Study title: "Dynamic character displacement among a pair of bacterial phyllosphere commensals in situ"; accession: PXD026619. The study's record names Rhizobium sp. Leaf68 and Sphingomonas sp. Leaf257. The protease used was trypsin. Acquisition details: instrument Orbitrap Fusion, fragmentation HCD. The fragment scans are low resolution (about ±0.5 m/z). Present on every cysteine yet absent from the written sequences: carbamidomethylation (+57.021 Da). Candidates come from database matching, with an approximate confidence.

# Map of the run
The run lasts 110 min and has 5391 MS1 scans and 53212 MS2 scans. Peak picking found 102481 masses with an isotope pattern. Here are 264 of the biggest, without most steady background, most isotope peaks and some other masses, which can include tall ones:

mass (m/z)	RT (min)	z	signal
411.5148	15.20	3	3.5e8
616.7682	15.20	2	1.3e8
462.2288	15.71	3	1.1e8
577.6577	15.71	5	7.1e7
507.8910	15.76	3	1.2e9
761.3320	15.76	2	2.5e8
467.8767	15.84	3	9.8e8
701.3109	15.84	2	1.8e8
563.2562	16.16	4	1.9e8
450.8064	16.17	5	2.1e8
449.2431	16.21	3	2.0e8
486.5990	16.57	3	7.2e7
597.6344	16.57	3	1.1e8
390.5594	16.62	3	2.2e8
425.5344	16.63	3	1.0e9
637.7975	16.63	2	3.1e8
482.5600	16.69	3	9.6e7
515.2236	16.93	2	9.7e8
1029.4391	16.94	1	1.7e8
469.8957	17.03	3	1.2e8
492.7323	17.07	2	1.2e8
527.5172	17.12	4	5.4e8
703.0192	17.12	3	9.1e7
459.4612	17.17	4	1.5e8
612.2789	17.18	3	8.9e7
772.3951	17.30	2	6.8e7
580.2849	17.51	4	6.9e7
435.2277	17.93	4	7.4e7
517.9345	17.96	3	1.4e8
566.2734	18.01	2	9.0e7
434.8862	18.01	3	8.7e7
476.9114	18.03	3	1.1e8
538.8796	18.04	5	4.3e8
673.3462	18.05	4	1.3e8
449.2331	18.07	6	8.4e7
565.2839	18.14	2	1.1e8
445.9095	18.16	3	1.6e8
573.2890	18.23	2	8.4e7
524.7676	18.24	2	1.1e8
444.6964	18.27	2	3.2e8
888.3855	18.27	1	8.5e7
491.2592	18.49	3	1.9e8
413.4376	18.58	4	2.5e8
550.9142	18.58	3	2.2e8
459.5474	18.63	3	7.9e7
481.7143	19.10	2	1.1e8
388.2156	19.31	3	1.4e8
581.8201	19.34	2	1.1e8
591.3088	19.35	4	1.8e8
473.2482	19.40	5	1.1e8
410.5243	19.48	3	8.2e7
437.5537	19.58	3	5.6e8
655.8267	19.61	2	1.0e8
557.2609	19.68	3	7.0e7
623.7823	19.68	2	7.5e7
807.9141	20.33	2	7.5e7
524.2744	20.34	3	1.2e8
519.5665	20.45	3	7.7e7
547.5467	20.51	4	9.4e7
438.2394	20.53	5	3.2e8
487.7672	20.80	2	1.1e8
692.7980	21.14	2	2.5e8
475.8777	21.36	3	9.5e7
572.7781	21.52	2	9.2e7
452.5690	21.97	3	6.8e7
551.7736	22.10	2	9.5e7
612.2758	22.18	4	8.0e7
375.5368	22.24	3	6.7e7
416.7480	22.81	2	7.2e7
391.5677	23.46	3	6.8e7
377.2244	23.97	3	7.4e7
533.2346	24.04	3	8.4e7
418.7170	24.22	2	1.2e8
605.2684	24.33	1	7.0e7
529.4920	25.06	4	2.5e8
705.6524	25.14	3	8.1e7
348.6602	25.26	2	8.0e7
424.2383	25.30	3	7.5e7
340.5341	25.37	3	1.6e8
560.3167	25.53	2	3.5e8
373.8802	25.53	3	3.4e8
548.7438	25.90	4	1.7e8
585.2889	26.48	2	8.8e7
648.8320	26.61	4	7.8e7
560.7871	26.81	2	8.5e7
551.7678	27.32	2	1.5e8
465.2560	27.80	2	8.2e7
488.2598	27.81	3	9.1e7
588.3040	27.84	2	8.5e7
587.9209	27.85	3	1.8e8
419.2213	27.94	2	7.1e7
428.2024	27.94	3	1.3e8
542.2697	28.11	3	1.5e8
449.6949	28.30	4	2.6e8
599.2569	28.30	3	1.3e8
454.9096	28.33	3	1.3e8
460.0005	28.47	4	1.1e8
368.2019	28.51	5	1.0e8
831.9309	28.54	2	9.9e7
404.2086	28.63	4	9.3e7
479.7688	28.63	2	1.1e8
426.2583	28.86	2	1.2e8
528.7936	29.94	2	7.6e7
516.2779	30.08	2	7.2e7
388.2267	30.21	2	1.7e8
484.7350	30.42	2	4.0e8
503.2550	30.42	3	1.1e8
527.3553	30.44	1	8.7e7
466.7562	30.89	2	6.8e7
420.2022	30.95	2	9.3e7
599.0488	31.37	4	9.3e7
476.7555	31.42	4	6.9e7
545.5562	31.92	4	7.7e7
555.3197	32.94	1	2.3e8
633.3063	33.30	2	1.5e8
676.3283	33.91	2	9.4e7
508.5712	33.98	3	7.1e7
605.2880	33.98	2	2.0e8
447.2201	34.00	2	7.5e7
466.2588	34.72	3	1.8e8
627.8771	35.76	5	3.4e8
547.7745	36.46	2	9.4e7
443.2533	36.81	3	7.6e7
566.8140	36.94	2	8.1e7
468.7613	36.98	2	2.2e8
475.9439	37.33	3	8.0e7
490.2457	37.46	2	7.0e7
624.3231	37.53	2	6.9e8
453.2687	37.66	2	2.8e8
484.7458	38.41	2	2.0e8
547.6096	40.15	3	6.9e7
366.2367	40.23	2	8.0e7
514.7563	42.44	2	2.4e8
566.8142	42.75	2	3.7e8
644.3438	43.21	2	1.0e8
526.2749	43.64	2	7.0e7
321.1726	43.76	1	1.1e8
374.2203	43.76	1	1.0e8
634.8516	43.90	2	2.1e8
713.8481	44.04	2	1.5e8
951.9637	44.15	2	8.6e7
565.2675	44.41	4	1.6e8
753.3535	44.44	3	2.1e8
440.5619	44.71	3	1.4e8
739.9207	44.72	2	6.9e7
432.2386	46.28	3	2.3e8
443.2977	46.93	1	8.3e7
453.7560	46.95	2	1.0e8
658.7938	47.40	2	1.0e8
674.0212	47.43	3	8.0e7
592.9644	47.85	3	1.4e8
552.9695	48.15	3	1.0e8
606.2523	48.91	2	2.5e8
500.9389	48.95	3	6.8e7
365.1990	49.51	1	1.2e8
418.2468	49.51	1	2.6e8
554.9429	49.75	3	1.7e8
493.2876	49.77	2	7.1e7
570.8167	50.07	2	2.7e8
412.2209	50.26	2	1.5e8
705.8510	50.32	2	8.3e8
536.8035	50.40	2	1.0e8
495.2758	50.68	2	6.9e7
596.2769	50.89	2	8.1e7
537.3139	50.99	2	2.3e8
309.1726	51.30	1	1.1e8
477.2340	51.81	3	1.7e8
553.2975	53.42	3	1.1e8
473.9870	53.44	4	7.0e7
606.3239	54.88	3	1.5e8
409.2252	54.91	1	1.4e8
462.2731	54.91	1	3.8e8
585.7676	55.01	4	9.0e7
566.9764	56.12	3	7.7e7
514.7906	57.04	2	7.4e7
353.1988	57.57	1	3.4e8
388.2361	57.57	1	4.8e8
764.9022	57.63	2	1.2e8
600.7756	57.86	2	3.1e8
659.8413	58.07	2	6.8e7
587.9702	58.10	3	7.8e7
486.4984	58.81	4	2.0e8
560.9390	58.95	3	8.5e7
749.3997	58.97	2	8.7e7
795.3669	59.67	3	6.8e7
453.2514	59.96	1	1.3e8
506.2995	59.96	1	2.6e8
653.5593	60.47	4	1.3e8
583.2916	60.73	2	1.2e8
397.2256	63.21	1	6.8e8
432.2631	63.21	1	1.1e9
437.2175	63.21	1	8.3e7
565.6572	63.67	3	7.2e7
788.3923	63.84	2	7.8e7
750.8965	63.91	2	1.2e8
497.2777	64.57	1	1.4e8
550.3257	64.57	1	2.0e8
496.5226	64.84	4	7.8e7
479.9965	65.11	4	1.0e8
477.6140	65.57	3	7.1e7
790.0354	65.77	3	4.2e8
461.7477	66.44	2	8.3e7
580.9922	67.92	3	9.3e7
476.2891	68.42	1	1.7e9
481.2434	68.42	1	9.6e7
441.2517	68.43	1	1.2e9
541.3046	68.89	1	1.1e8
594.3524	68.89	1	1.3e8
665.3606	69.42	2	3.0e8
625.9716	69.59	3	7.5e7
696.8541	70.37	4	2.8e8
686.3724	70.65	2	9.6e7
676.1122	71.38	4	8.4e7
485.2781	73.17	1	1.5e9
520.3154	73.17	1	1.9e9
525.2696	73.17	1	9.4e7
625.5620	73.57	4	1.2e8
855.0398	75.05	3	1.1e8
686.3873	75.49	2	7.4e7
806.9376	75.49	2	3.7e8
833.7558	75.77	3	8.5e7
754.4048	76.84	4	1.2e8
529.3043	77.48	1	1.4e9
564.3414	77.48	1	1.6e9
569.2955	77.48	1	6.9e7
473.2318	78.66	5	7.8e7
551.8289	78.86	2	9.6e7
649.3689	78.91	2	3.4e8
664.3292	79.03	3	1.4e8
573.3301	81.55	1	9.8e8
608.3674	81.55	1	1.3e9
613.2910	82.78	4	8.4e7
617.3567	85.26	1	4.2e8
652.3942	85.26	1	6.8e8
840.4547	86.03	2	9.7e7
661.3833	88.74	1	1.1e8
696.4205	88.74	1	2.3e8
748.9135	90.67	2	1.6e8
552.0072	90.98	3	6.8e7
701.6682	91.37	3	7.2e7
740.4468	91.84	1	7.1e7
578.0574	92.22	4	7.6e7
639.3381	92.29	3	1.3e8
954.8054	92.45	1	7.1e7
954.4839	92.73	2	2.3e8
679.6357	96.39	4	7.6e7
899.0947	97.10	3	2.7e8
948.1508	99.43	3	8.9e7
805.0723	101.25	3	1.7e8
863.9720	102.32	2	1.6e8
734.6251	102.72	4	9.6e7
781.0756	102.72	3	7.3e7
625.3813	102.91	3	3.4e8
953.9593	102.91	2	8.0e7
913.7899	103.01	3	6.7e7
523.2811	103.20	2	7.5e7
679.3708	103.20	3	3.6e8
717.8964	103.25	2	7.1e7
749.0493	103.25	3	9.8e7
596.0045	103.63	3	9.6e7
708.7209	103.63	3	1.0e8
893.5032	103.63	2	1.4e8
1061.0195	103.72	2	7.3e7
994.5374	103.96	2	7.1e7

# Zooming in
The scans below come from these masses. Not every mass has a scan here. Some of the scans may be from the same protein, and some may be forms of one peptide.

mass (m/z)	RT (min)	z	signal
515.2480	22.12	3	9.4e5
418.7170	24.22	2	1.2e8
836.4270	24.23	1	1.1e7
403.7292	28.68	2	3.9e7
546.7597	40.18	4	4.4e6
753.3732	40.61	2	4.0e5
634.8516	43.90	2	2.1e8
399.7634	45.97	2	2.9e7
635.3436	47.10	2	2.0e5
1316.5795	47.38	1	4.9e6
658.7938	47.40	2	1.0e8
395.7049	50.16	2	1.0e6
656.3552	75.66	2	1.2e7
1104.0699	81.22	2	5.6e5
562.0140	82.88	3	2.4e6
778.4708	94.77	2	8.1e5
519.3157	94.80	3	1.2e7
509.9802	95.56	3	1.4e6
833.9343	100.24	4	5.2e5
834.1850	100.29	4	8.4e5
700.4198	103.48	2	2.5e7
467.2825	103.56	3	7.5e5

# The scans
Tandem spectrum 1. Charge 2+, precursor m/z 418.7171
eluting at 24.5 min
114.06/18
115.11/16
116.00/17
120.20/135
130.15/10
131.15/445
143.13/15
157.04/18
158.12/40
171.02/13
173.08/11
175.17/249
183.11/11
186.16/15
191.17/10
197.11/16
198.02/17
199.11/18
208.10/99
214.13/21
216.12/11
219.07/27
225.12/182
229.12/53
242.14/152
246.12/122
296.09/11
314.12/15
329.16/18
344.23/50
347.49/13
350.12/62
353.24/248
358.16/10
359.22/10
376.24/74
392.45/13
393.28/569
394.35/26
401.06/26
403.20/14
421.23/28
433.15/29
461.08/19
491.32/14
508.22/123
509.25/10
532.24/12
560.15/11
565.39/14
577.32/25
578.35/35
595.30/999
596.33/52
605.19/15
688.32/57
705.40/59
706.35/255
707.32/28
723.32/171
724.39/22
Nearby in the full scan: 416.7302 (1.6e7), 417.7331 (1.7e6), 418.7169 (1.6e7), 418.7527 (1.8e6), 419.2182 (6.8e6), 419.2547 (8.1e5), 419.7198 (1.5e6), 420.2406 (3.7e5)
Best hit: LQSDFAR - confident
Protein: TIGR01841 family phasin (phaP, A0ABU5LQZ9, Sphingomonas sanguinis)
Annotated peaks: 595.30 y5+, 393.28 y3+, 706.35 y6-NH3+, 175.17 y1+, 353.24 y6-H2O++, 225.12 b2-NH3+, 723.32 y6+, 242.14 b2+, 120.20 immonium F, 508.22 y4+, 246.12 y2+, 376.24 y3-NH3+, 705.40 y6-H2O+, 229.12 y2-NH3+, 596.33 y5+ 13C, 158.12 y1-NH3+, 707.32 y6-NH3+ 13C, 394.35 y3+ 13C, 577.32 y5-H2O+, 724.39 y6+ 13C, 214.13 a2+, 509.25 y4+ 13C

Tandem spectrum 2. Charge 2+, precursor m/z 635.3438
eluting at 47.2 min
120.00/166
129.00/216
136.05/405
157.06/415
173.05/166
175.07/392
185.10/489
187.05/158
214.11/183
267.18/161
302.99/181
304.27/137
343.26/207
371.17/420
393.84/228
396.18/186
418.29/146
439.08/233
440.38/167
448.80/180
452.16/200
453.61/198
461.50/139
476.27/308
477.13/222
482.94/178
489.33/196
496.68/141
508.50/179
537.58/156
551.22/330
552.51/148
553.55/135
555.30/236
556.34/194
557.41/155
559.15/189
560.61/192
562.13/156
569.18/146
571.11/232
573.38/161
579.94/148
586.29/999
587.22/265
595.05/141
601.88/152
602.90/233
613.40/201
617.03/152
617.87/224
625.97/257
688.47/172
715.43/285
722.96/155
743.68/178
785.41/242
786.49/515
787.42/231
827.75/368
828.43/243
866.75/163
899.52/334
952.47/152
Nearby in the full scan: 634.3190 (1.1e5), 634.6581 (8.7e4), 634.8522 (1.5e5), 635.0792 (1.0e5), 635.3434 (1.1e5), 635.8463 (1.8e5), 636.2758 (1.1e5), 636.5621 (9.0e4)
Best hit: LAGEIAQ[Deamidated]PISNR - possible; else LAGEIAQ[Deamidated]PLSNR - possible; else LAGEIAQPISN[Deamidated]R - unlikely
Protein: TIGR01841 family phasin (phaP, A0ABU5LQZ9, Sphingomonas sanguinis)
Annotated peaks (top candidate): 586.29 y5+, 786.49 y7+, 185.10 b2+, 371.17 b4+, 157.06 a2+ or y1-H2O+, 175.07 y1+, 899.52 y8+, 715.43 y6+, 587.22 y5+ 13C, 555.30 b6+, 787.42 y7+ 13C, 393.84 y7++, 343.26 a4+, 489.33 y4+, 214.11 a3+

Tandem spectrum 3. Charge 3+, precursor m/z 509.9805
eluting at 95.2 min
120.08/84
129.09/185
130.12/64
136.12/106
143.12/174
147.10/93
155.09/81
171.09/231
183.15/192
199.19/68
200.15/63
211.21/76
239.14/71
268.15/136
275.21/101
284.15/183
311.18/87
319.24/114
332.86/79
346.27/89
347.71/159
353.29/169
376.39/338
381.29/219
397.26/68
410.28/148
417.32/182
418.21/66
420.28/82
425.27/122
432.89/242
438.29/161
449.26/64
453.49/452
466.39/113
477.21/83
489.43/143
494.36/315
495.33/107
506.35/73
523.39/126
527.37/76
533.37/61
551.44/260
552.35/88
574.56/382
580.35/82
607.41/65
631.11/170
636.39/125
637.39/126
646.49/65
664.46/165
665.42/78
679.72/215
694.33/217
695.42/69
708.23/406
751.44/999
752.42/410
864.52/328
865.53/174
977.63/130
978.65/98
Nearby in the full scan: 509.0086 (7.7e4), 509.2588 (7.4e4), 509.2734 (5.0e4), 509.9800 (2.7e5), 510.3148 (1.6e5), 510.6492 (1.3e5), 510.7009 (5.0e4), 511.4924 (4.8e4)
Best hit: LGPLGLLLGGGYAAKK - confident
Protein: Uncharacterized protein (HKX05_08470, A0A7Y7QSZ2, Sphingomonas sanguinis)
Annotated peaks: 751.44 y8+, 453.49 y14+++, 752.42 y8+ 13C, 708.23 y15++, 574.56 y12++, 376.39 y8++, 864.52 y9+, 551.44 b6+, 432.89 y9++, 171.09 b2+, 381.29 b4+, 694.33 y7+, 679.72 y14++, 129.09 y1-H2O+, 417.32 y4+, 865.53 y9+ 13C, 143.12 a2+, 631.11 y13++, 353.29 a4+, 664.46 b7+, 438.29 b5+, 347.71 y7++, 410.28 a5+, 489.43 y10++, 268.15 b3+, 977.63 y10+, 523.39 a6+, 637.39 y6+, 319.24 y6++, 136.12 immonium Y, 275.21 y2+, 978.65 y10+ 13C, 147.10 y1+, 346.27 y3+, 552.35 b6+ 13C, 580.35 y5+, 420.28 b5-H2O+, 332.86 b7++, 665.42 b7+ 13C, 695.42 y7+ 13C, 418.21 y4+ 13C, 646.49 b7-H2O+, 533.37 b6-H2O+

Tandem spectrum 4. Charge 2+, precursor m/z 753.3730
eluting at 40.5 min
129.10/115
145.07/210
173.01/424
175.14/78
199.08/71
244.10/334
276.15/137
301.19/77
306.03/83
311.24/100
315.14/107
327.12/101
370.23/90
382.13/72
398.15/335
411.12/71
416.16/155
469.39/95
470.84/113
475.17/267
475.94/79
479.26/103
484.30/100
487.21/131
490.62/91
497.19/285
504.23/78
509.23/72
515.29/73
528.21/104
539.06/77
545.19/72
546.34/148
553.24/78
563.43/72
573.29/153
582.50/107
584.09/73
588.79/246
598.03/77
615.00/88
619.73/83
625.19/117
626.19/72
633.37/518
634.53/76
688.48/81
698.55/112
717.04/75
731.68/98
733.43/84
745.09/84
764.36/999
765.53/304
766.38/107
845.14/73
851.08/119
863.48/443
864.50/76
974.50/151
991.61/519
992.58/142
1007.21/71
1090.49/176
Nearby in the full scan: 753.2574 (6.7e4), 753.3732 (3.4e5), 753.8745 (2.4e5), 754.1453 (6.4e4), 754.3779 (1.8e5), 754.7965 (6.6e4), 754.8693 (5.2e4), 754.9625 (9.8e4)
Best hit: TAAGDVQVMSAGSGVR - confident
Protein: Pirin family protein (N4G62_14860, A0ABU5LTR0, Sphingomonas sanguinis)
Annotated peaks: 764.36 y8+, 991.61 y10+, 633.37 y7+, 863.48 y9+, 173.01 b2+, 398.15 b5-H2O+, 244.10 b3+, 765.53 y8+ 13C, 497.19 b6-H2O+, 475.17 y5+, 145.07 a2+, 1090.49 y11+, 416.16 b5+, 974.50 y10-NH3+, 546.34 y6+, 992.58 y10+ 13C, 487.21 a6+, 625.19 b7-H2O+, 528.21 y6-H2O+, 175.14 y1+, 301.19 b4+, 634.53 y7+ 13C, 864.50 y9+ 13C, 515.29 b6+

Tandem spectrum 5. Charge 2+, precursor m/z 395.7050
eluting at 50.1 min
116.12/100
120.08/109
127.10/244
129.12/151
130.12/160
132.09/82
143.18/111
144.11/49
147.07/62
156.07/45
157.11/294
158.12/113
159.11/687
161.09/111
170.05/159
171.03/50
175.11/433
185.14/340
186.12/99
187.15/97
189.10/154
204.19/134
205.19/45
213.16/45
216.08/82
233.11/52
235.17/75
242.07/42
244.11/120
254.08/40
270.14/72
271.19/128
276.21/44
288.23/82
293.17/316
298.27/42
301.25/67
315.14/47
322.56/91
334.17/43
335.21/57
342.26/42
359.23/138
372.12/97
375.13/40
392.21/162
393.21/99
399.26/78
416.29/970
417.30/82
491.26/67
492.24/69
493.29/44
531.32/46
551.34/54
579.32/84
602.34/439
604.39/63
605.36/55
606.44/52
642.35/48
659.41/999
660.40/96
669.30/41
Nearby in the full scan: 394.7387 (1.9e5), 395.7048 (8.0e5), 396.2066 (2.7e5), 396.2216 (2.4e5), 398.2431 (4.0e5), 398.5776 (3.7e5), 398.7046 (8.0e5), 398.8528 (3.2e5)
Best hit: MGWGAIR - confident
Protein: Pirin family protein (N4G62_14860, A0ABU5LTR0, Sphingomonas sanguinis)
Annotated peaks: 659.41 y6+, 416.29 y4+, 159.11 immonium W, 602.34 y5+, 175.11 y1+, 157.11 y1-H2O+, 189.10 b2+, 359.23 y3+, 271.19 y2-NH3+, 161.09 a2+, 660.40 y6+ 13C, 288.23 y2+, 417.30 y4+ 13C, 399.26 y4-NH3+, 642.35 y6-NH3+, 342.26 y3-NH3+, 375.13 b3+

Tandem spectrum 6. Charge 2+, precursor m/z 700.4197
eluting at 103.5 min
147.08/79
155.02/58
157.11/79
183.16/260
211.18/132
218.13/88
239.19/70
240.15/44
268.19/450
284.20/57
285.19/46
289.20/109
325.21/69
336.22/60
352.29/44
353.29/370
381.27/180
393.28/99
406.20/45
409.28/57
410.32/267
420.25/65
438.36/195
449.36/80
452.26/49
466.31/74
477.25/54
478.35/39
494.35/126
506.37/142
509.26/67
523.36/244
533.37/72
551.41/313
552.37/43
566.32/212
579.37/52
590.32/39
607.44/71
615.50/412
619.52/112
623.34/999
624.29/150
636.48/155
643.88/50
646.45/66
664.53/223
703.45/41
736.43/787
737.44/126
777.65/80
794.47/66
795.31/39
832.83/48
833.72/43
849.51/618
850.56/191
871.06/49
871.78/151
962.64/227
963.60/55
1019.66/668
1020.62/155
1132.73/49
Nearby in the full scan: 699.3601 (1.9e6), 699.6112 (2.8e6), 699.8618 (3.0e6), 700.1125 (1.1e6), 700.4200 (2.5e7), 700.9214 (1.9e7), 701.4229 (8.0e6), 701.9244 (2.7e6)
Compared with scan 3, this peptide measures about 128.09 Da lighter. The peaks in common include that scan's b3+, b4+, b5+, b6+, b7+ and y1+. Moved by the same mass: scan 3's y3+ to 218.13 (y2+ here), y4+ to 289.20 (y3+ here), y5+ to 452.26 (y4+ here), y6+ to 509.26 (y5+ here), y7+ to 566.32 (y6+ here).
Best hit: LGPLGLLLGGGYAAK - confident
Protein: Uncharacterized protein (HKX05_08470, A0A7Y7QSZ2, Sphingomonas sanguinis)
Annotated peaks: 623.34 y7+, 736.43 y8+, 1019.66 y11+, 849.51 y9+, 268.19 b3+, 615.50 y13++, 353.29 a4+, 551.41 b6+, 410.32 a5+, 523.36 a6+, 962.64 y10+, 664.53 b7+, 566.32 y6+, 438.36 b5+, 850.56 y9+ 13C, 381.27 b4+, 636.48 a7+, 1020.62 y11+ 13C, 624.29 y7+ 13C, 737.44 y8+ 13C, 289.20 y3+, 218.13 y2+, 777.65 b8+, 147.08 y1+, 533.37 b6-H2O+, 509.26 y5+, 646.45 b7-H2O+, 420.25 b5-H2O+, 963.60 y10+ 13C, 643.88 y14++, 1132.73 y12+, 452.26 y4+, 552.37 b6+ 13C

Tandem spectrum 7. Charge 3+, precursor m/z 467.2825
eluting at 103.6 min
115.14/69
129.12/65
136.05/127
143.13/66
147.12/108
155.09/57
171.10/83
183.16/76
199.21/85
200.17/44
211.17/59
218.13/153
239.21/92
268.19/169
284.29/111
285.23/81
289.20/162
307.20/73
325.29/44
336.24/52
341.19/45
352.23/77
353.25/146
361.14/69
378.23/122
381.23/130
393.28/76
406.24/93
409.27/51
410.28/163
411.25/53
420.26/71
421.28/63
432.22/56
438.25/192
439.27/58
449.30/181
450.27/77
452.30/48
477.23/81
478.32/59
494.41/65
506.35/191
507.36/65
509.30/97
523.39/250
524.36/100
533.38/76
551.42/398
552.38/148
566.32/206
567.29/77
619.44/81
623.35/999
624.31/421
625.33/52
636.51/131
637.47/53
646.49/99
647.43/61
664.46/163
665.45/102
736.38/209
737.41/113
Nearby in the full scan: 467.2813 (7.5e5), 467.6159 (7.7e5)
Same neutral mass as scan 6, at another charge and at about the same time. Shared peaks include scan 6's y1+, y2+, y3+, y4+, y5+, y6+, y7+ and y8+.
Best hit: LGPLGLLLGGGYAAK - confident
Protein: Uncharacterized protein (HKX05_08470, A0A7Y7QSZ2, Sphingomonas sanguinis)
Annotated peaks: 623.35 y7+, 624.31 y7+ 13C, 551.42 b6+, 523.39 a6+, 736.38 y8+, 566.32 y6+, 438.25 b5+, 268.19 b3+, 410.28 a5+, 664.46 b7+, 289.20 y3+, 218.13 y2+, 552.38 b6+ 13C, 353.25 a4+, 381.23 b4+, 136.05 immonium Y, 737.41 y8+ 13C, 147.12 y1+, 509.30 y5+, 171.10 b2+, 567.29 y6+ 13C, 533.38 b6-H2O+, 420.26 b5-H2O+, 143.13 a2+, 129.12 y1-H2O+, 439.27 b5+ 13C, 452.30 y4+

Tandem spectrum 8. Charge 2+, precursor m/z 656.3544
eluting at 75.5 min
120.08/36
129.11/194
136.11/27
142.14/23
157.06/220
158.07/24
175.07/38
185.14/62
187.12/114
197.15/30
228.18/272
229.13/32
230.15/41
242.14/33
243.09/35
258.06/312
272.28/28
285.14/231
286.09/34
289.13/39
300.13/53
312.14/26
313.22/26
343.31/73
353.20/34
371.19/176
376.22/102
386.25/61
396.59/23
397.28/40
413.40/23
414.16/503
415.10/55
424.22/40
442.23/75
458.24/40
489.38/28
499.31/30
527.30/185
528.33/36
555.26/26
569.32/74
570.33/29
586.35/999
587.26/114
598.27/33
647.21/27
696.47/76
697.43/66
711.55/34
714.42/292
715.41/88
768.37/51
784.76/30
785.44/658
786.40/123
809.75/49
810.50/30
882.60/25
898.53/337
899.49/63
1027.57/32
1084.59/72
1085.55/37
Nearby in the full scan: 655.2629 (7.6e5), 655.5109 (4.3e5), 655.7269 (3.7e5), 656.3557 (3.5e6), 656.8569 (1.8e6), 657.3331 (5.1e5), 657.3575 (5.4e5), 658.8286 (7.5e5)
Best hit: [Carbamyl]-LAGEIAQPISNR - possible; else [Carbamyl]-LAGEIAQPLSNR - possible
These differ only by I and L, which have the same mass.
Protein: TIGR01841 family phasin (phaP, A0ABU5LQZ9, Sphingomonas sanguinis)
Annotated peaks (top candidate): 586.35 y5+, 785.44 y7+, 414.16 b4+, 898.53 y8+, 714.42 y6+, 228.18 b2+, 285.14 b3+, 157.06 b1+, 129.11 a1+, 527.30 b5+, 786.40 y7+ 13C, 587.26 y5+ 13C, 376.22 y3+, 715.41 y6+ 13C, 696.47 y6-H2O+, 1084.59 y10+, 899.49 y8+ 13C, 386.25 a4+, 415.10 b4+ 13C, 768.37 y7-NH3+, 289.13 y2+, 175.07 y1+, 1085.55 y10+ 13C, 528.33 b5+ 13C, 598.27 b6+, 1027.57 y9+, 499.31 a5+, 489.38 y4+

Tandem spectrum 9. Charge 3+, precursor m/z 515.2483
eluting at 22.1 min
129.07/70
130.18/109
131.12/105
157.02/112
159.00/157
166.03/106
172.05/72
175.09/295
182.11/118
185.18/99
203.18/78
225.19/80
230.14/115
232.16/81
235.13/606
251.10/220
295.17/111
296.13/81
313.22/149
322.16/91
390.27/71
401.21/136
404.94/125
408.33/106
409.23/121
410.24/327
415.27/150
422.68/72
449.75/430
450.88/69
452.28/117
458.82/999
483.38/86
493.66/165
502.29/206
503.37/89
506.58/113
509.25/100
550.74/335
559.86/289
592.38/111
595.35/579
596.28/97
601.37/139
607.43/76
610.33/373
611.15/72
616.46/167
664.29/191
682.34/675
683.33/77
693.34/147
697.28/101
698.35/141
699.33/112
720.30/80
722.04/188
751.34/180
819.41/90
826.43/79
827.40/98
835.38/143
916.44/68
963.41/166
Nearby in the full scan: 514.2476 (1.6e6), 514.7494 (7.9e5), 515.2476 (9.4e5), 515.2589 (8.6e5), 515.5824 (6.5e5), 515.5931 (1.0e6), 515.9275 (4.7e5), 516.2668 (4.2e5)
Best hit: TGAITHQDSMGNVGR - confident
Protein: Pirin family protein (N4G62_14860, A0ABU5LTR0, Sphingomonas sanguinis)
Annotated peaks: 550.74 y10++ or b11++, 175.09 y1+, 502.29 y5+, 722.04 y14++, 963.41 y9+, 159.00 b2+, 313.22 y3-H2O+, 693.34 y13++, 835.38 y8+, 601.37 y11++, 230.14 b3+, 592.38 y11-H2O++, 509.25 precursor-H2O+++, 503.37 y5+ 13C, 232.16 y2+, 720.30 y7+, 607.43 b12++, 172.05 b4++

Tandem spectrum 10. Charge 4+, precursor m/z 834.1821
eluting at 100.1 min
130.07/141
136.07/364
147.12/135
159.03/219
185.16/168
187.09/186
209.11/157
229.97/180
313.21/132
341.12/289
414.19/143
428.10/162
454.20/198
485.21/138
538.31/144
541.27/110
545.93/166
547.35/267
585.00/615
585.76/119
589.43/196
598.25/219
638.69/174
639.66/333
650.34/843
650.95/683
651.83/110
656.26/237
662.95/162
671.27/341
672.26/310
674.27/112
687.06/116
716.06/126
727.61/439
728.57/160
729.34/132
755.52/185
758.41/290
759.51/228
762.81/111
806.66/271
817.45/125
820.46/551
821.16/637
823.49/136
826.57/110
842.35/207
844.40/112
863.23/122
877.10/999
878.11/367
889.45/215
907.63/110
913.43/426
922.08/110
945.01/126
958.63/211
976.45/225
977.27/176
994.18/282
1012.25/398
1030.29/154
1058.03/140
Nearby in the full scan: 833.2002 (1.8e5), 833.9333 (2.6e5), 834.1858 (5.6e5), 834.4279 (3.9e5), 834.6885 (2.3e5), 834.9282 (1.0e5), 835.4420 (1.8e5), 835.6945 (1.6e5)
Best hit: HALGPVRVETPAAPGWLYAAGELSMSPQDLAK selected as M+1 - probable
Protein: Beta-lactamase family protein (N4G62_06050, A0ABU5LNT9, Sphingomonas sanguinis)
Annotated peaks: 877.10 b17++, 650.34 b13++, 585.00 b17+++, 820.46 b16++, 727.61 b15++, 136.07 immonium Y, 671.27 y6+, 639.66 b18+++, 758.41 y7+, 994.18 b19++, 547.35 a6+ or b16+++, 976.45 y9+, 159.03 immonium W, 889.45 y8+, 958.63 b18++, 977.27 y9+ 13C, 209.11 b2+, 130.07 y1-NH3+, 1058.03 b21++, 147.12 y1+, 313.21 y3-H2O+

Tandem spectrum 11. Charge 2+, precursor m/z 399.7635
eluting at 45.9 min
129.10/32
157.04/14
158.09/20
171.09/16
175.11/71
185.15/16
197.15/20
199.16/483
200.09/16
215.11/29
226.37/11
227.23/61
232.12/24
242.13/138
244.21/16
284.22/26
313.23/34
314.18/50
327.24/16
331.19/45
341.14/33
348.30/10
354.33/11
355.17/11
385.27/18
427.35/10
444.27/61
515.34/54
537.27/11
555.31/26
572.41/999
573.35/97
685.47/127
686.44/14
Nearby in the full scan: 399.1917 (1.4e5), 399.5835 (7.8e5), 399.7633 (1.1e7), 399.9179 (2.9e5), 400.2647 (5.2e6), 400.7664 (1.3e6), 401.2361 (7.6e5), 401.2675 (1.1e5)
Best hit: IIGALVGR - possible; else IIGAIVGR - possible
These differ only by I and L, which have the same mass.
Protein: Uncharacterized protein (HKX05_08470, A0A7Y7QSZ2, Sphingomonas sanguinis)
Annotated peaks (top candidate): 572.41 y6+, 199.16 a2+, 685.47 y7+, 573.35 y6+ 13C, 175.11 y1+, 227.23 b2+, 444.27 y4+, 515.34 y5+, 314.18 y3-NH3+, 331.19 y3+, 313.23 y3-H2O+, 215.11 y2-NH3+, 555.31 y6-NH3+, 284.22 b3+, 232.12 y2+, 158.09 y1-NH3+, 686.44 y7+ 13C

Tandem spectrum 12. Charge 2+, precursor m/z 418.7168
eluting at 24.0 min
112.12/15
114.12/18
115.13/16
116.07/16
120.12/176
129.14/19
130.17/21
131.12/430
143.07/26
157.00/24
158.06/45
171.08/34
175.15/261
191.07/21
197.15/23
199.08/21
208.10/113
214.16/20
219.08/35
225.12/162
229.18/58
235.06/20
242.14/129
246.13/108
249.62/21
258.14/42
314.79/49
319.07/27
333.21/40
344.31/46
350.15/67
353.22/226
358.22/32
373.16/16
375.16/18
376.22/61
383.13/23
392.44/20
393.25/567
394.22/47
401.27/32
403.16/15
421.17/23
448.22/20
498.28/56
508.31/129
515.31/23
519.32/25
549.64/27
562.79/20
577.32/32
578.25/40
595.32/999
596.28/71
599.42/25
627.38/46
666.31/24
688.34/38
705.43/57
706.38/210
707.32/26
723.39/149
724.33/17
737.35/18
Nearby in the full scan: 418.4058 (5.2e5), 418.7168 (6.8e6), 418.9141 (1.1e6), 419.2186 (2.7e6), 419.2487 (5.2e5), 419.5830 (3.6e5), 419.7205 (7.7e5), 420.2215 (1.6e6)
Same precursor as scan 1 and at about the same time. Shared peaks include scan 1's b2+, y1+, y2+, y3+, y4+, y5+ and y6+.
Best hit: LQSDFAR - confident
Protein: TIGR01841 family phasin (phaP, A0ABU5LQZ9, Sphingomonas sanguinis)
Annotated peaks: 595.32 y5+, 393.25 y3+, 175.15 y1+, 353.22 y6-H2O++, 706.38 y6-NH3+, 120.12 immonium F, 225.12 b2-NH3+, 723.39 y6+, 508.31 y4+, 242.14 b2+, 246.13 y2+, 596.28 y5+ 13C, 376.22 y3-NH3+, 229.18 y2-NH3+, 705.43 y6-H2O+, 394.22 y3+ 13C, 578.25 y5-NH3+, 577.32 y5-H2O+, 707.32 y6-NH3+ 13C, 214.16 a2+, 724.33 y6+ 13C

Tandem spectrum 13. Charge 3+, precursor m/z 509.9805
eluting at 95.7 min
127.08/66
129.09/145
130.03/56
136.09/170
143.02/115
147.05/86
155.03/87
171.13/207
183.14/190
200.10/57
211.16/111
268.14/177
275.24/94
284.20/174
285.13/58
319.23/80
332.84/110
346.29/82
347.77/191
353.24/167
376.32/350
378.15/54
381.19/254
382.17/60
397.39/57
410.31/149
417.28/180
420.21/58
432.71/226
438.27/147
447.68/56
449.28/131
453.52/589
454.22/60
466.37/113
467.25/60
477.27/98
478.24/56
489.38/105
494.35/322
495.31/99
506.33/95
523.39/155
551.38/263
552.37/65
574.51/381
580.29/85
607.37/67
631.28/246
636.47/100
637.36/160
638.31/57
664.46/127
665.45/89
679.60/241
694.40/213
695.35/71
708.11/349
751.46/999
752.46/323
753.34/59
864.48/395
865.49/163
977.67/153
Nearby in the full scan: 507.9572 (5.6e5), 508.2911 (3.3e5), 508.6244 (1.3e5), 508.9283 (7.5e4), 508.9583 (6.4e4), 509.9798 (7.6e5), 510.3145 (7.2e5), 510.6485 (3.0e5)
The same precursor as scan 3 and at about the same time. Shared peaks include scan 3's y9+, y9++, y10+, y10++, y12++, y14++, y14+++ and y15++.
Best hit: LGPLGLLLGGGYAAKK - confident
Protein: Uncharacterized protein (HKX05_08470, A0A7Y7QSZ2, Sphingomonas sanguinis)
Annotated peaks: 751.46 y8+, 453.52 y14+++, 864.48 y9+, 574.51 y12++, 376.32 y8++, 708.11 y15++, 752.46 y8+ 13C, 551.38 b6+, 381.19 b4+, 679.60 y14++, 432.71 y9++, 694.40 y7+, 171.13 b2+, 347.77 y7++, 417.28 y4+, 268.14 b3+, 136.09 immonium Y, 353.24 a4+, 865.49 y9+ 13C, 637.36 y6+, 523.39 a6+, 977.67 y10+, 410.31 a5+, 438.27 b5+, 129.09 y1-H2O+, 664.46 b7+, 143.02 a2+, 489.38 y10++, 636.47 a7+, 275.24 y2+, 147.05 y1+, 580.29 y5+, 346.29 y3+, 319.23 y6++, 695.35 y7+ 13C, 552.37 b6+ 13C, 382.17 b4+ 13C, 420.21 b5-H2O+, 638.31 y6+ 13C

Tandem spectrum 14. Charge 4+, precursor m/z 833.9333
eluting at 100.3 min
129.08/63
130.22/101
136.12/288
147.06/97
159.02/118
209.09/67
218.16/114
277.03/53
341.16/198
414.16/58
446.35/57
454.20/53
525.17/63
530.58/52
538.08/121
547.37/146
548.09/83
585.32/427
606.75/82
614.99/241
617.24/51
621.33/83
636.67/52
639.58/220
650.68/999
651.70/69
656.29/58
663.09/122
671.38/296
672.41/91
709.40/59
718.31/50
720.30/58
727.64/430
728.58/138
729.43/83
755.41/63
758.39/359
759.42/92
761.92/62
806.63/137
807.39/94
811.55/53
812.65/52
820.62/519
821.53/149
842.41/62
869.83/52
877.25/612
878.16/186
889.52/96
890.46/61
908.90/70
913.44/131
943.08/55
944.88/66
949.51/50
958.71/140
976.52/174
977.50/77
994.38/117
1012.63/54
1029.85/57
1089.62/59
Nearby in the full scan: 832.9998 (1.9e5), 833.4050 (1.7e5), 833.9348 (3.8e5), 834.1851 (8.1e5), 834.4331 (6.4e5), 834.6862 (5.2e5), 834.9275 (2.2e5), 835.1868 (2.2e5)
Best hit: HALGPVRVETPAAPGWLYAAGELSMSPQDLAK - confident
Protein: Beta-lactamase family protein (N4G62_06050, A0ABU5LNT9, Sphingomonas sanguinis)
Annotated peaks: 650.68 b13++, 877.25 b17++, 820.62 b16++, 727.64 b15++, 585.32 b17+++, 758.39 y7+, 671.38 y6+, 136.12 immonium Y, 614.99 b12++, 639.58 b18+++, 976.52 y9+, 547.37 a6+ or b16+++, 958.71 b18++, 663.09 b19+++, 159.02 immonium W, 994.38 b19++, 218.16 y2+, 147.06 y1+, 889.52 y8+, 759.42 y7+ 13C, 672.41 y6+ 13C, 977.50 y9+ 13C, 209.09 b2+, 129.08 y1-H2O+, 890.46 y8+ 13C, 709.40 y14++, 1089.62 y10+, 446.35 y4+, 1029.85 b20++, 811.55 b16-H2O++, 949.51 b18-H2O++

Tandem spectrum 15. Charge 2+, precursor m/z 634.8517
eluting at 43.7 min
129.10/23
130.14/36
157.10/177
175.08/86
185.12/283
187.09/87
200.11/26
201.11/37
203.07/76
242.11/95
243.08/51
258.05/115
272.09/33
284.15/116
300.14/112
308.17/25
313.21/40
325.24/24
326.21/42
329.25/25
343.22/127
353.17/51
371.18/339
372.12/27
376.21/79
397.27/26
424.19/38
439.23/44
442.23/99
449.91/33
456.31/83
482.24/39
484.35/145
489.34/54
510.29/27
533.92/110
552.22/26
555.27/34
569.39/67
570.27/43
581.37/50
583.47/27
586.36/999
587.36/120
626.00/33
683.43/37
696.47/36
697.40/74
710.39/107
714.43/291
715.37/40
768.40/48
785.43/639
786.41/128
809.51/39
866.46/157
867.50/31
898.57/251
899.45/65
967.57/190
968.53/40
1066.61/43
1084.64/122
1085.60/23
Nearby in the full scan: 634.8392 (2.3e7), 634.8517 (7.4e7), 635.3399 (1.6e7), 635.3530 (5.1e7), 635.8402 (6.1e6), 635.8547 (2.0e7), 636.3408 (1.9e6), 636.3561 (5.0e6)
Best hit: LAGEIAQPISNR - possible; else LAGEIAQPLSNR - possible
These differ only by I and L, which have the same mass.
Protein: TIGR01841 family phasin (phaP, A0ABU5LQZ9, Sphingomonas sanguinis)
Annotated peaks (top candidate): 586.36 y5+, 785.43 y7+, 371.18 b4+, 714.43 y6+, 185.12 b2+, 898.57 y8+, 157.10 a2+ or y1-H2O+, 484.35 b5+, 786.41 y7+ 13C, 343.22 a4+, 1084.64 y10+, 587.36 y5+ 13C, 533.92 y10-H2O++, 242.11 b3+, 175.08 y1+, 456.31 a5+, 376.21 y3+, 697.40 y6-NH3+, 899.45 y8+ 13C, 489.34 y4+, 353.17 b4-H2O+, 768.40 y7-NH3+, 715.37 y6+ 13C, 683.43 b7+, 696.47 y6-H2O+, 555.27 b6+, 449.91 y8++, 272.09 y2-NH3+, 626.00 precursor-H2O++, 372.12 b4+ 13C, 1085.60 y10+ 13C

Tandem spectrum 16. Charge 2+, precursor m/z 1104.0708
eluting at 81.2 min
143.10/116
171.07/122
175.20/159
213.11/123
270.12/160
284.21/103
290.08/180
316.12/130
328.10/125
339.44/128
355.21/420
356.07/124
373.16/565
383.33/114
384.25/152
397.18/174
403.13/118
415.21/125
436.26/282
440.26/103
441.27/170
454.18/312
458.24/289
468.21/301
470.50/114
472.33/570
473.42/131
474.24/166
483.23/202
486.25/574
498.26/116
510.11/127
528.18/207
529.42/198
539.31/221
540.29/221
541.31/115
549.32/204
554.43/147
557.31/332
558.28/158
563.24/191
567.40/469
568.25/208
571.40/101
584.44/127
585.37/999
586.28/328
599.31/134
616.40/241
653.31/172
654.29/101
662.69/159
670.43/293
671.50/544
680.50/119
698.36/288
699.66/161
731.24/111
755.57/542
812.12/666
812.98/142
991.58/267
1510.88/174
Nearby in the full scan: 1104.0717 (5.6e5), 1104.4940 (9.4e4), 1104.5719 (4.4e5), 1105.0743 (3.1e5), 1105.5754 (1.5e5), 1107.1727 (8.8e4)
Best hit: GISDIVLPAPQANAEDAAALDR - confident
Protein: Beta-lactamase family protein (N4G62_06050, A0ABU5LNT9, Sphingomonas sanguinis)
Annotated peaks: 585.37 b6+, 812.12 y16++, 486.25 b5+, 373.16 b4+, 671.50 y13++, 755.57 y15++, 567.40 b6-H2O+, 355.21 b4-H2O+, 557.31 a6+, 586.28 b6+ 13C, 468.21 b5-H2O+, 670.43 a7+, 458.24 a5+, 698.36 b7+, 616.40 y6+, 568.25 b6-H2O+ 13C, 528.18 y5-NH3+, 290.08 y2+, 474.24 y4+, 175.20 y1+, 599.31 y6-NH3+, 356.07 b4-H2O+ 13C, 171.07 b2+, 680.50 b7-H2O+, 403.13 y3+, 143.10 a2+, 731.24 y7+

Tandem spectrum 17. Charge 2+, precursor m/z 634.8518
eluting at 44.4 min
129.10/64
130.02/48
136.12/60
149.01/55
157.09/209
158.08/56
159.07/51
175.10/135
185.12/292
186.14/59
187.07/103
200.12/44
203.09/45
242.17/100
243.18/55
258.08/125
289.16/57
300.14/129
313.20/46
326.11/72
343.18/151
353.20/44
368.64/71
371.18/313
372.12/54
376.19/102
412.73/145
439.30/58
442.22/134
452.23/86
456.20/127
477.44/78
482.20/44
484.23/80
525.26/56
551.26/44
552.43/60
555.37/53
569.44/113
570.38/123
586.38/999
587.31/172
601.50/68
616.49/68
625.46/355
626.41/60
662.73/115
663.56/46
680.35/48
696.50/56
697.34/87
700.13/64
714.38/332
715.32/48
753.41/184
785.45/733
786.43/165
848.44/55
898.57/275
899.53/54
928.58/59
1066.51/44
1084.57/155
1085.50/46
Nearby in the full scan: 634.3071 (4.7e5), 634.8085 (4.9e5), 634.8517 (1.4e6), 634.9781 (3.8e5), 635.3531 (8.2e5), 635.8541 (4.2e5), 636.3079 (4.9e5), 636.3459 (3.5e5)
Best hit: LAGEIAQPISNR - possible; else LAGEIAQPLSNR - possible
These differ only by I and L, which have the same mass.
Protein: TIGR01841 family phasin (phaP, A0ABU5LQZ9, Sphingomonas sanguinis)
Annotated peaks (top candidate): 586.38 y5+, 785.45 y7+, 625.46 precursor-H2O++, 714.38 y6+, 371.18 b4+, 185.12 b2+, 898.57 y8+, 157.09 a2+ or y1-H2O+, 587.31 y5+ 13C, 786.43 y7+ 13C, 1084.57 y10+, 343.18 a4+, 175.10 y1+, 456.20 a5+, 569.44 y11-H2O++ or y5-NH3+, 376.19 y3+, 242.17 b3+, 697.34 y6-NH3+, 484.23 b5+, 289.16 y2+, 372.12 b4+ 13C, 899.53 y8+ 13C, 555.37 b6+, 715.32 y6+ 13C, 1085.50 y10+ 13C, 353.20 b4-H2O+, 1066.51 y10-H2O+

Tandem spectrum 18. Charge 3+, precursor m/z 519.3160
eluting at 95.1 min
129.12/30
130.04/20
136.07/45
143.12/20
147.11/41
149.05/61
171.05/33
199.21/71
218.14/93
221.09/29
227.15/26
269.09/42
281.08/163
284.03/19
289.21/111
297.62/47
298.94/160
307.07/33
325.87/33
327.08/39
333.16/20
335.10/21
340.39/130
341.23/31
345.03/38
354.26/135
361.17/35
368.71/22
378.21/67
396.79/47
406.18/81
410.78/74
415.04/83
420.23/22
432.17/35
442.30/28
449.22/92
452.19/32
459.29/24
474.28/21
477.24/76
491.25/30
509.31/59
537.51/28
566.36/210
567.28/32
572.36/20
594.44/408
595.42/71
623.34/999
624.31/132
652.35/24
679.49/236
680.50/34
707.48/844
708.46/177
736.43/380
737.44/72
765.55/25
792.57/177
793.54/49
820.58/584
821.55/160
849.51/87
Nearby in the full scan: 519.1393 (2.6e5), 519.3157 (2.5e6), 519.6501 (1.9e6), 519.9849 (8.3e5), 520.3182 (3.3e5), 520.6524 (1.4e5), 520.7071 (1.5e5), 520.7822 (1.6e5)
Compared with scan 7, this peptide measures about 156.10 Da heavier. Recurring here: that scan's y1+, y2+, y3+, y4+, y5+, y6+, y7+ and y8+. Shifted by that mass: that scan's b4+ to 537.51 (b5+ here), b5+ to 594.44 (b6+ here), b6+ to 707.48 (b7+ here), b7+ to 820.58 (b8+ here).
Best hit: RLGPLGLLLGGGYAAK - confident
Protein: Uncharacterized protein (HKX05_08470, A0A7Y7QSZ2, Sphingomonas sanguinis)
Annotated peaks: 623.34 y7+, 707.48 b7+, 820.58 b8+, 594.44 b6+, 736.43 y8+, 679.49 a7+, 566.36 y6+, 792.57 a8+, 708.46 b7+ 13C, 821.55 b8+ 13C, 354.26 b7++, 624.31 y7+ 13C, 289.21 y3+, 218.14 y2+, 849.51 y9+, 406.18 b4-H2O+, 410.78 b8++, 737.44 y8+ 13C, 595.42 b6+ 13C, 509.31 y5+, 136.07 immonium Y, 147.11 y1+, 567.28 y6+ 13C, 452.19 y4+, 491.25 y5-H2O+, 537.51 b5+, 368.71 y8++

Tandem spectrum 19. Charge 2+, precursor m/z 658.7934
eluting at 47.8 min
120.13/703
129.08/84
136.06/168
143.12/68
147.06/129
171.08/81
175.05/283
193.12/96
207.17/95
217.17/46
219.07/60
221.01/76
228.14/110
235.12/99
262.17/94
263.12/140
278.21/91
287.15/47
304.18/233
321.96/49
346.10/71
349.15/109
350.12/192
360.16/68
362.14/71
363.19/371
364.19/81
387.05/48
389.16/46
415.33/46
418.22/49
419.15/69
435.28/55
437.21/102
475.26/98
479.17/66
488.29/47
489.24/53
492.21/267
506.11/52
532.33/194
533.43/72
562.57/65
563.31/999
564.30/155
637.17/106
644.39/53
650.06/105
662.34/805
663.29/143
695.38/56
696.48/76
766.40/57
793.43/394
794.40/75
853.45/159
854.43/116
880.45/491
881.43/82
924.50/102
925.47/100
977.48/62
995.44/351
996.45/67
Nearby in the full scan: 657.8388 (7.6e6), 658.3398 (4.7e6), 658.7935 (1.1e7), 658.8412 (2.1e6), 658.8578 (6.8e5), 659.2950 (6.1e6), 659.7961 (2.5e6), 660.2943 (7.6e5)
Best hit: SAFDSM[Oxidation]VAETSR - probable
Protein: TIGR01841 family phasin (phaP, A0ABU5LQZ9, Sphingomonas sanguinis)
Annotated peaks: 563.31 y5+, 662.34 y6+, 120.13 immonium F, 363.19 y3+, 175.05 y1+, 492.21 y4+, 564.30 y5+ 13C, 663.29 y6+ 13C, 637.17 b6-H2O+, 650.06 precursor-H2O++, 475.26 y4-NH3+, 262.17 y2+, 278.21 a3+, 364.19 y3+ 13C, 346.10 y3-NH3+, 644.39 y6-H2O+

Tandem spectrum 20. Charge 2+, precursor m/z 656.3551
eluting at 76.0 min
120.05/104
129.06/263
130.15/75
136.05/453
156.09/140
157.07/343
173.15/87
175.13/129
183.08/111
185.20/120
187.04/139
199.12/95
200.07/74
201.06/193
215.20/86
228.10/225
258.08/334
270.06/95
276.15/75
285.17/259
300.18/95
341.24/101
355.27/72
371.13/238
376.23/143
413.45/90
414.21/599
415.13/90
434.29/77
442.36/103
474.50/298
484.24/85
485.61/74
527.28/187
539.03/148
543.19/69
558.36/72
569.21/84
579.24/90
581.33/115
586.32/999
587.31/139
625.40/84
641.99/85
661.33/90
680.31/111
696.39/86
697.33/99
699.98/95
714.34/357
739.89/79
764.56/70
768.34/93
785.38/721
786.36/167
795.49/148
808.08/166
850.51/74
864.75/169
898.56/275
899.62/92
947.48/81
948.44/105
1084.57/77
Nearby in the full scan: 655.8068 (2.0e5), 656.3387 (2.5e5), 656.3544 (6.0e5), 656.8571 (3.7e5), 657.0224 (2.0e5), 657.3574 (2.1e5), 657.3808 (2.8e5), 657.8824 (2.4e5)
Best hit: [Carbamyl]-LAGEIAQPISNR - possible; else [Carbamyl]-LAGEIAQPLSNR - possible
These differ only by I and L, which have the same mass.
Protein: TIGR01841 family phasin (phaP, A0ABU5LQZ9, Sphingomonas sanguinis)
Annotated peaks (top candidate): 586.32 y5+, 785.38 y7+, 414.21 b4+, 714.34 y6+, 157.07 b1+, 898.56 y8+, 129.06 a1+, 285.17 b3+, 228.10 b2+, 527.28 b5+, 786.36 y7+ 13C, 376.23 y3+, 587.31 y5+ 13C, 175.13 y1+, 697.33 y6-NH3+, 899.62 y8+ 13C, 415.13 b4+ 13C, 696.39 y6-H2O+, 1084.57 y10+

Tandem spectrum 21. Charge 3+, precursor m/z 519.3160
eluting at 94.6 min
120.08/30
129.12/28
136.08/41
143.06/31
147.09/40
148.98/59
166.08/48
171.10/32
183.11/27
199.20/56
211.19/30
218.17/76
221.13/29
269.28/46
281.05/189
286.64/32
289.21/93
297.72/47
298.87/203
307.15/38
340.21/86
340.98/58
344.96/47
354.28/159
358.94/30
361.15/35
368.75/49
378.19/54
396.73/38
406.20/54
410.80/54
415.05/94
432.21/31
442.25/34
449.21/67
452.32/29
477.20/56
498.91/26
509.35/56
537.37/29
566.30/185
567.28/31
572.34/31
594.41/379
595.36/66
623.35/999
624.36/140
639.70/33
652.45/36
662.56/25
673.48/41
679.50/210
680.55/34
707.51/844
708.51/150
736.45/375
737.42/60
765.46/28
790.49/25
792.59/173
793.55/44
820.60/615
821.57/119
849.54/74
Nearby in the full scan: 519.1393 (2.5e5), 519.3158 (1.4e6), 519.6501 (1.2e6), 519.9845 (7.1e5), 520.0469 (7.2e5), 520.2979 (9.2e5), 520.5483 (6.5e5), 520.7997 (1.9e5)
The same precursor as scan 18 and at about the same time. Shared peaks include scan 18's y3+, y4+, y5+, y6+, y7+, y8+, y8++ and y9+.
Best hit: RLGPLGLLLGGGYAAK - confident
Protein: Uncharacterized protein (HKX05_08470, A0A7Y7QSZ2, Sphingomonas sanguinis)
Annotated peaks: 623.35 y7+, 707.51 b7+, 820.60 b8+, 594.41 b6+, 736.45 y8+, 679.50 a7+, 566.30 y6+, 792.59 a8+, 354.28 b7++, 708.51 b7+ 13C, 624.36 y7+ 13C, 821.57 b8+ 13C, 289.21 y3+, 218.17 y2+, 849.54 y9+, 595.36 b6+ 13C, 737.42 y8+ 13C, 509.35 y5+, 410.80 b8++, 368.75 y8++, 136.08 immonium Y, 147.09 y1+, 567.28 y6+ 13C, 452.32 y4+, 537.37 b5+

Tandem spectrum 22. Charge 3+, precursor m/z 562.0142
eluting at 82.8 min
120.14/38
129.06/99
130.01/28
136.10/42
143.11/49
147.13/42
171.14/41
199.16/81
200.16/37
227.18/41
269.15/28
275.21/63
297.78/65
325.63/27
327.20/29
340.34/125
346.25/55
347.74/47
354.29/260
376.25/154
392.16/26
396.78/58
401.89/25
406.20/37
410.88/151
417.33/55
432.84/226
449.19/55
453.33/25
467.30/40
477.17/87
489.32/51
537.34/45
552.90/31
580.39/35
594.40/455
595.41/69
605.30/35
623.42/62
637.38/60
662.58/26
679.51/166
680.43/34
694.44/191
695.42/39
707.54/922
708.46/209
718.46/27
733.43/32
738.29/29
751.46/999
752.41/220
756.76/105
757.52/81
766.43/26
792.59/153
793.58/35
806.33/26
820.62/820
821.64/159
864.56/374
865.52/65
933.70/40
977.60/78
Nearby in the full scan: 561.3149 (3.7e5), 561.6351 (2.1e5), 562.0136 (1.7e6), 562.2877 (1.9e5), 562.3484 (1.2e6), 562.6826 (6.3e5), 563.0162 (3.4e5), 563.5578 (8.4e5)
Relative to scan 18, the neutral mass is about 128.09 Da heavier. Recurring here: that scan's b5+, b6+, b7+, b7++, b8+, b8++ and y1+. Moved by the same mass: that scan's y2+ to 346.25 (y3+ here), y3+ to 417.33 (y4+ here), y4+ to 580.39 (y5+ here), y5+ to 637.38 (y6+ here), y6+ to 694.44 (y7+ here).
Best hit: RLGPLGLLLGGGYAAKK - confident
Protein: Uncharacterized protein (HKX05_08470, A0A7Y7QSZ2, Sphingomonas sanguinis)
Annotated peaks: 751.46 y8+, 707.54 b7+, 820.62 b8+, 594.40 b6+, 864.56 y9+, 354.29 b7++, 432.84 y9++, 752.41 y8+ 13C, 708.46 b7+ 13C, 694.44 y7+, 679.51 y14++ or a7+, 821.64 b8+ 13C, 376.25 y8++, 792.59 a8+, 410.88 b8++, 129.06 a1+ or y1-H2O+, 977.60 y10+, 595.41 b6+ 13C, 865.52 y9+ 13C, 297.78 b6++, 275.21 y2+, 637.38 y6+, 346.25 y3+, 417.33 y4+, 489.32 y10++, 347.74 y7++, 537.34 b5+, 136.10 immonium Y, 147.13 y1+, 933.70 b9+, 695.42 y7+ 13C, 580.39 y5+, 552.90 b12++, 327.20 b3+

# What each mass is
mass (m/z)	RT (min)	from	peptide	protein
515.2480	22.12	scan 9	TGAITHQDSMGNVGR	Pirin family protein (A0ABU5LTR0)
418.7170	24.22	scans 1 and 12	LQSDFAR	phaP
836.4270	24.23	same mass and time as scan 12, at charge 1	LQSDFAR	phaP
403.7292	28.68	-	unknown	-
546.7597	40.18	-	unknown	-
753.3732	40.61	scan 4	TAAGDVQVMSAGSGVR	Pirin family protein (A0ABU5LTR0)
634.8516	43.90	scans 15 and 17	LAGEIAQPISNR (I or L uncertain)	phaP
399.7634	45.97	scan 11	IIGALVGR (I or L uncertain)	Uncharacterized protein (A0A7Y7QSZ2)
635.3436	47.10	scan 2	LAGEIAQ[Deamidated]PISNR (site uncertain)	phaP
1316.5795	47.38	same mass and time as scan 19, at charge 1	SAFDSM[Oxidation]VAETSR	phaP
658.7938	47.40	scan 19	SAFDSM[Oxidation]VAETSR	phaP
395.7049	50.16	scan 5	MGWGAIR	Pirin family protein (A0ABU5LTR0)
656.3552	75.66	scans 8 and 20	[Carbamyl]-LAGEIAQPISNR (I or L uncertain)	phaP
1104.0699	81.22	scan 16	GISDIVLPAPQANAEDAAALDR	Beta-lactamase family protein (A0ABU5LNT9)
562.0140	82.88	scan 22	RLGPLGLLLGGGYAAKK	Uncharacterized protein (A0A7Y7QSZ2)
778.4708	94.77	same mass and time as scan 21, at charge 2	RLGPLGLLLGGGYAAK	Uncharacterized protein (A0A7Y7QSZ2)
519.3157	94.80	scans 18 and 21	RLGPLGLLLGGGYAAK	Uncharacterized protein (A0A7Y7QSZ2)
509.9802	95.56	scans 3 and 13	LGPLGLLLGGGYAAKK	Uncharacterized protein (A0A7Y7QSZ2)
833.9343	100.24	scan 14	HALGPVRVETPAAPGWLYAAGELSMSPQDLAK	Beta-lactamase family protein (A0ABU5LNT9)
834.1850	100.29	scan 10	HALGPVRVETPAAPGWLYAAGELSMSPQDLAK selected as M+1	Beta-lactamase family protein (A0ABU5LNT9)
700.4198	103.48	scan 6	LGPLGLLLGGGYAAK	Uncharacterized protein (A0A7Y7QSZ2)
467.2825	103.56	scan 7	LGPLGLLLGGGYAAK	Uncharacterized protein (A0A7Y7QSZ2)

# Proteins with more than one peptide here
- Scans 1, 2, 8, 12, 15, 17, 19 and 20: 3 peptides of TIGR01841 family phasin (phaP, A0ABU5LQZ9, Sphingomonas sanguinis). These scans cover residues 251-269 and 277-288 of its 300 residues.
- Scans 3, 6, 7, 11, 13, 18, 21 and 22: 5 peptides of Uncharacterized protein (HKX05_08470, A0A7Y7QSZ2, Sphingomonas sanguinis). These scans cover residues 5-12 and 38-54 of its 70 residues.
- Scans 4, 5 and 9: 3 peptides of Pirin family protein (N4G62_14860, A0ABU5LTR0, Sphingomonas sanguinis). These scans cover residues 43-49 and 78-108 of its 240 residues.
- Scans 10, 14 and 16: 2 peptides of Beta-lactamase family protein (N4G62_06050, A0ABU5LNT9, Sphingomonas sanguinis). These scans cover residues 229-260 and 349-370 of its 466 residues.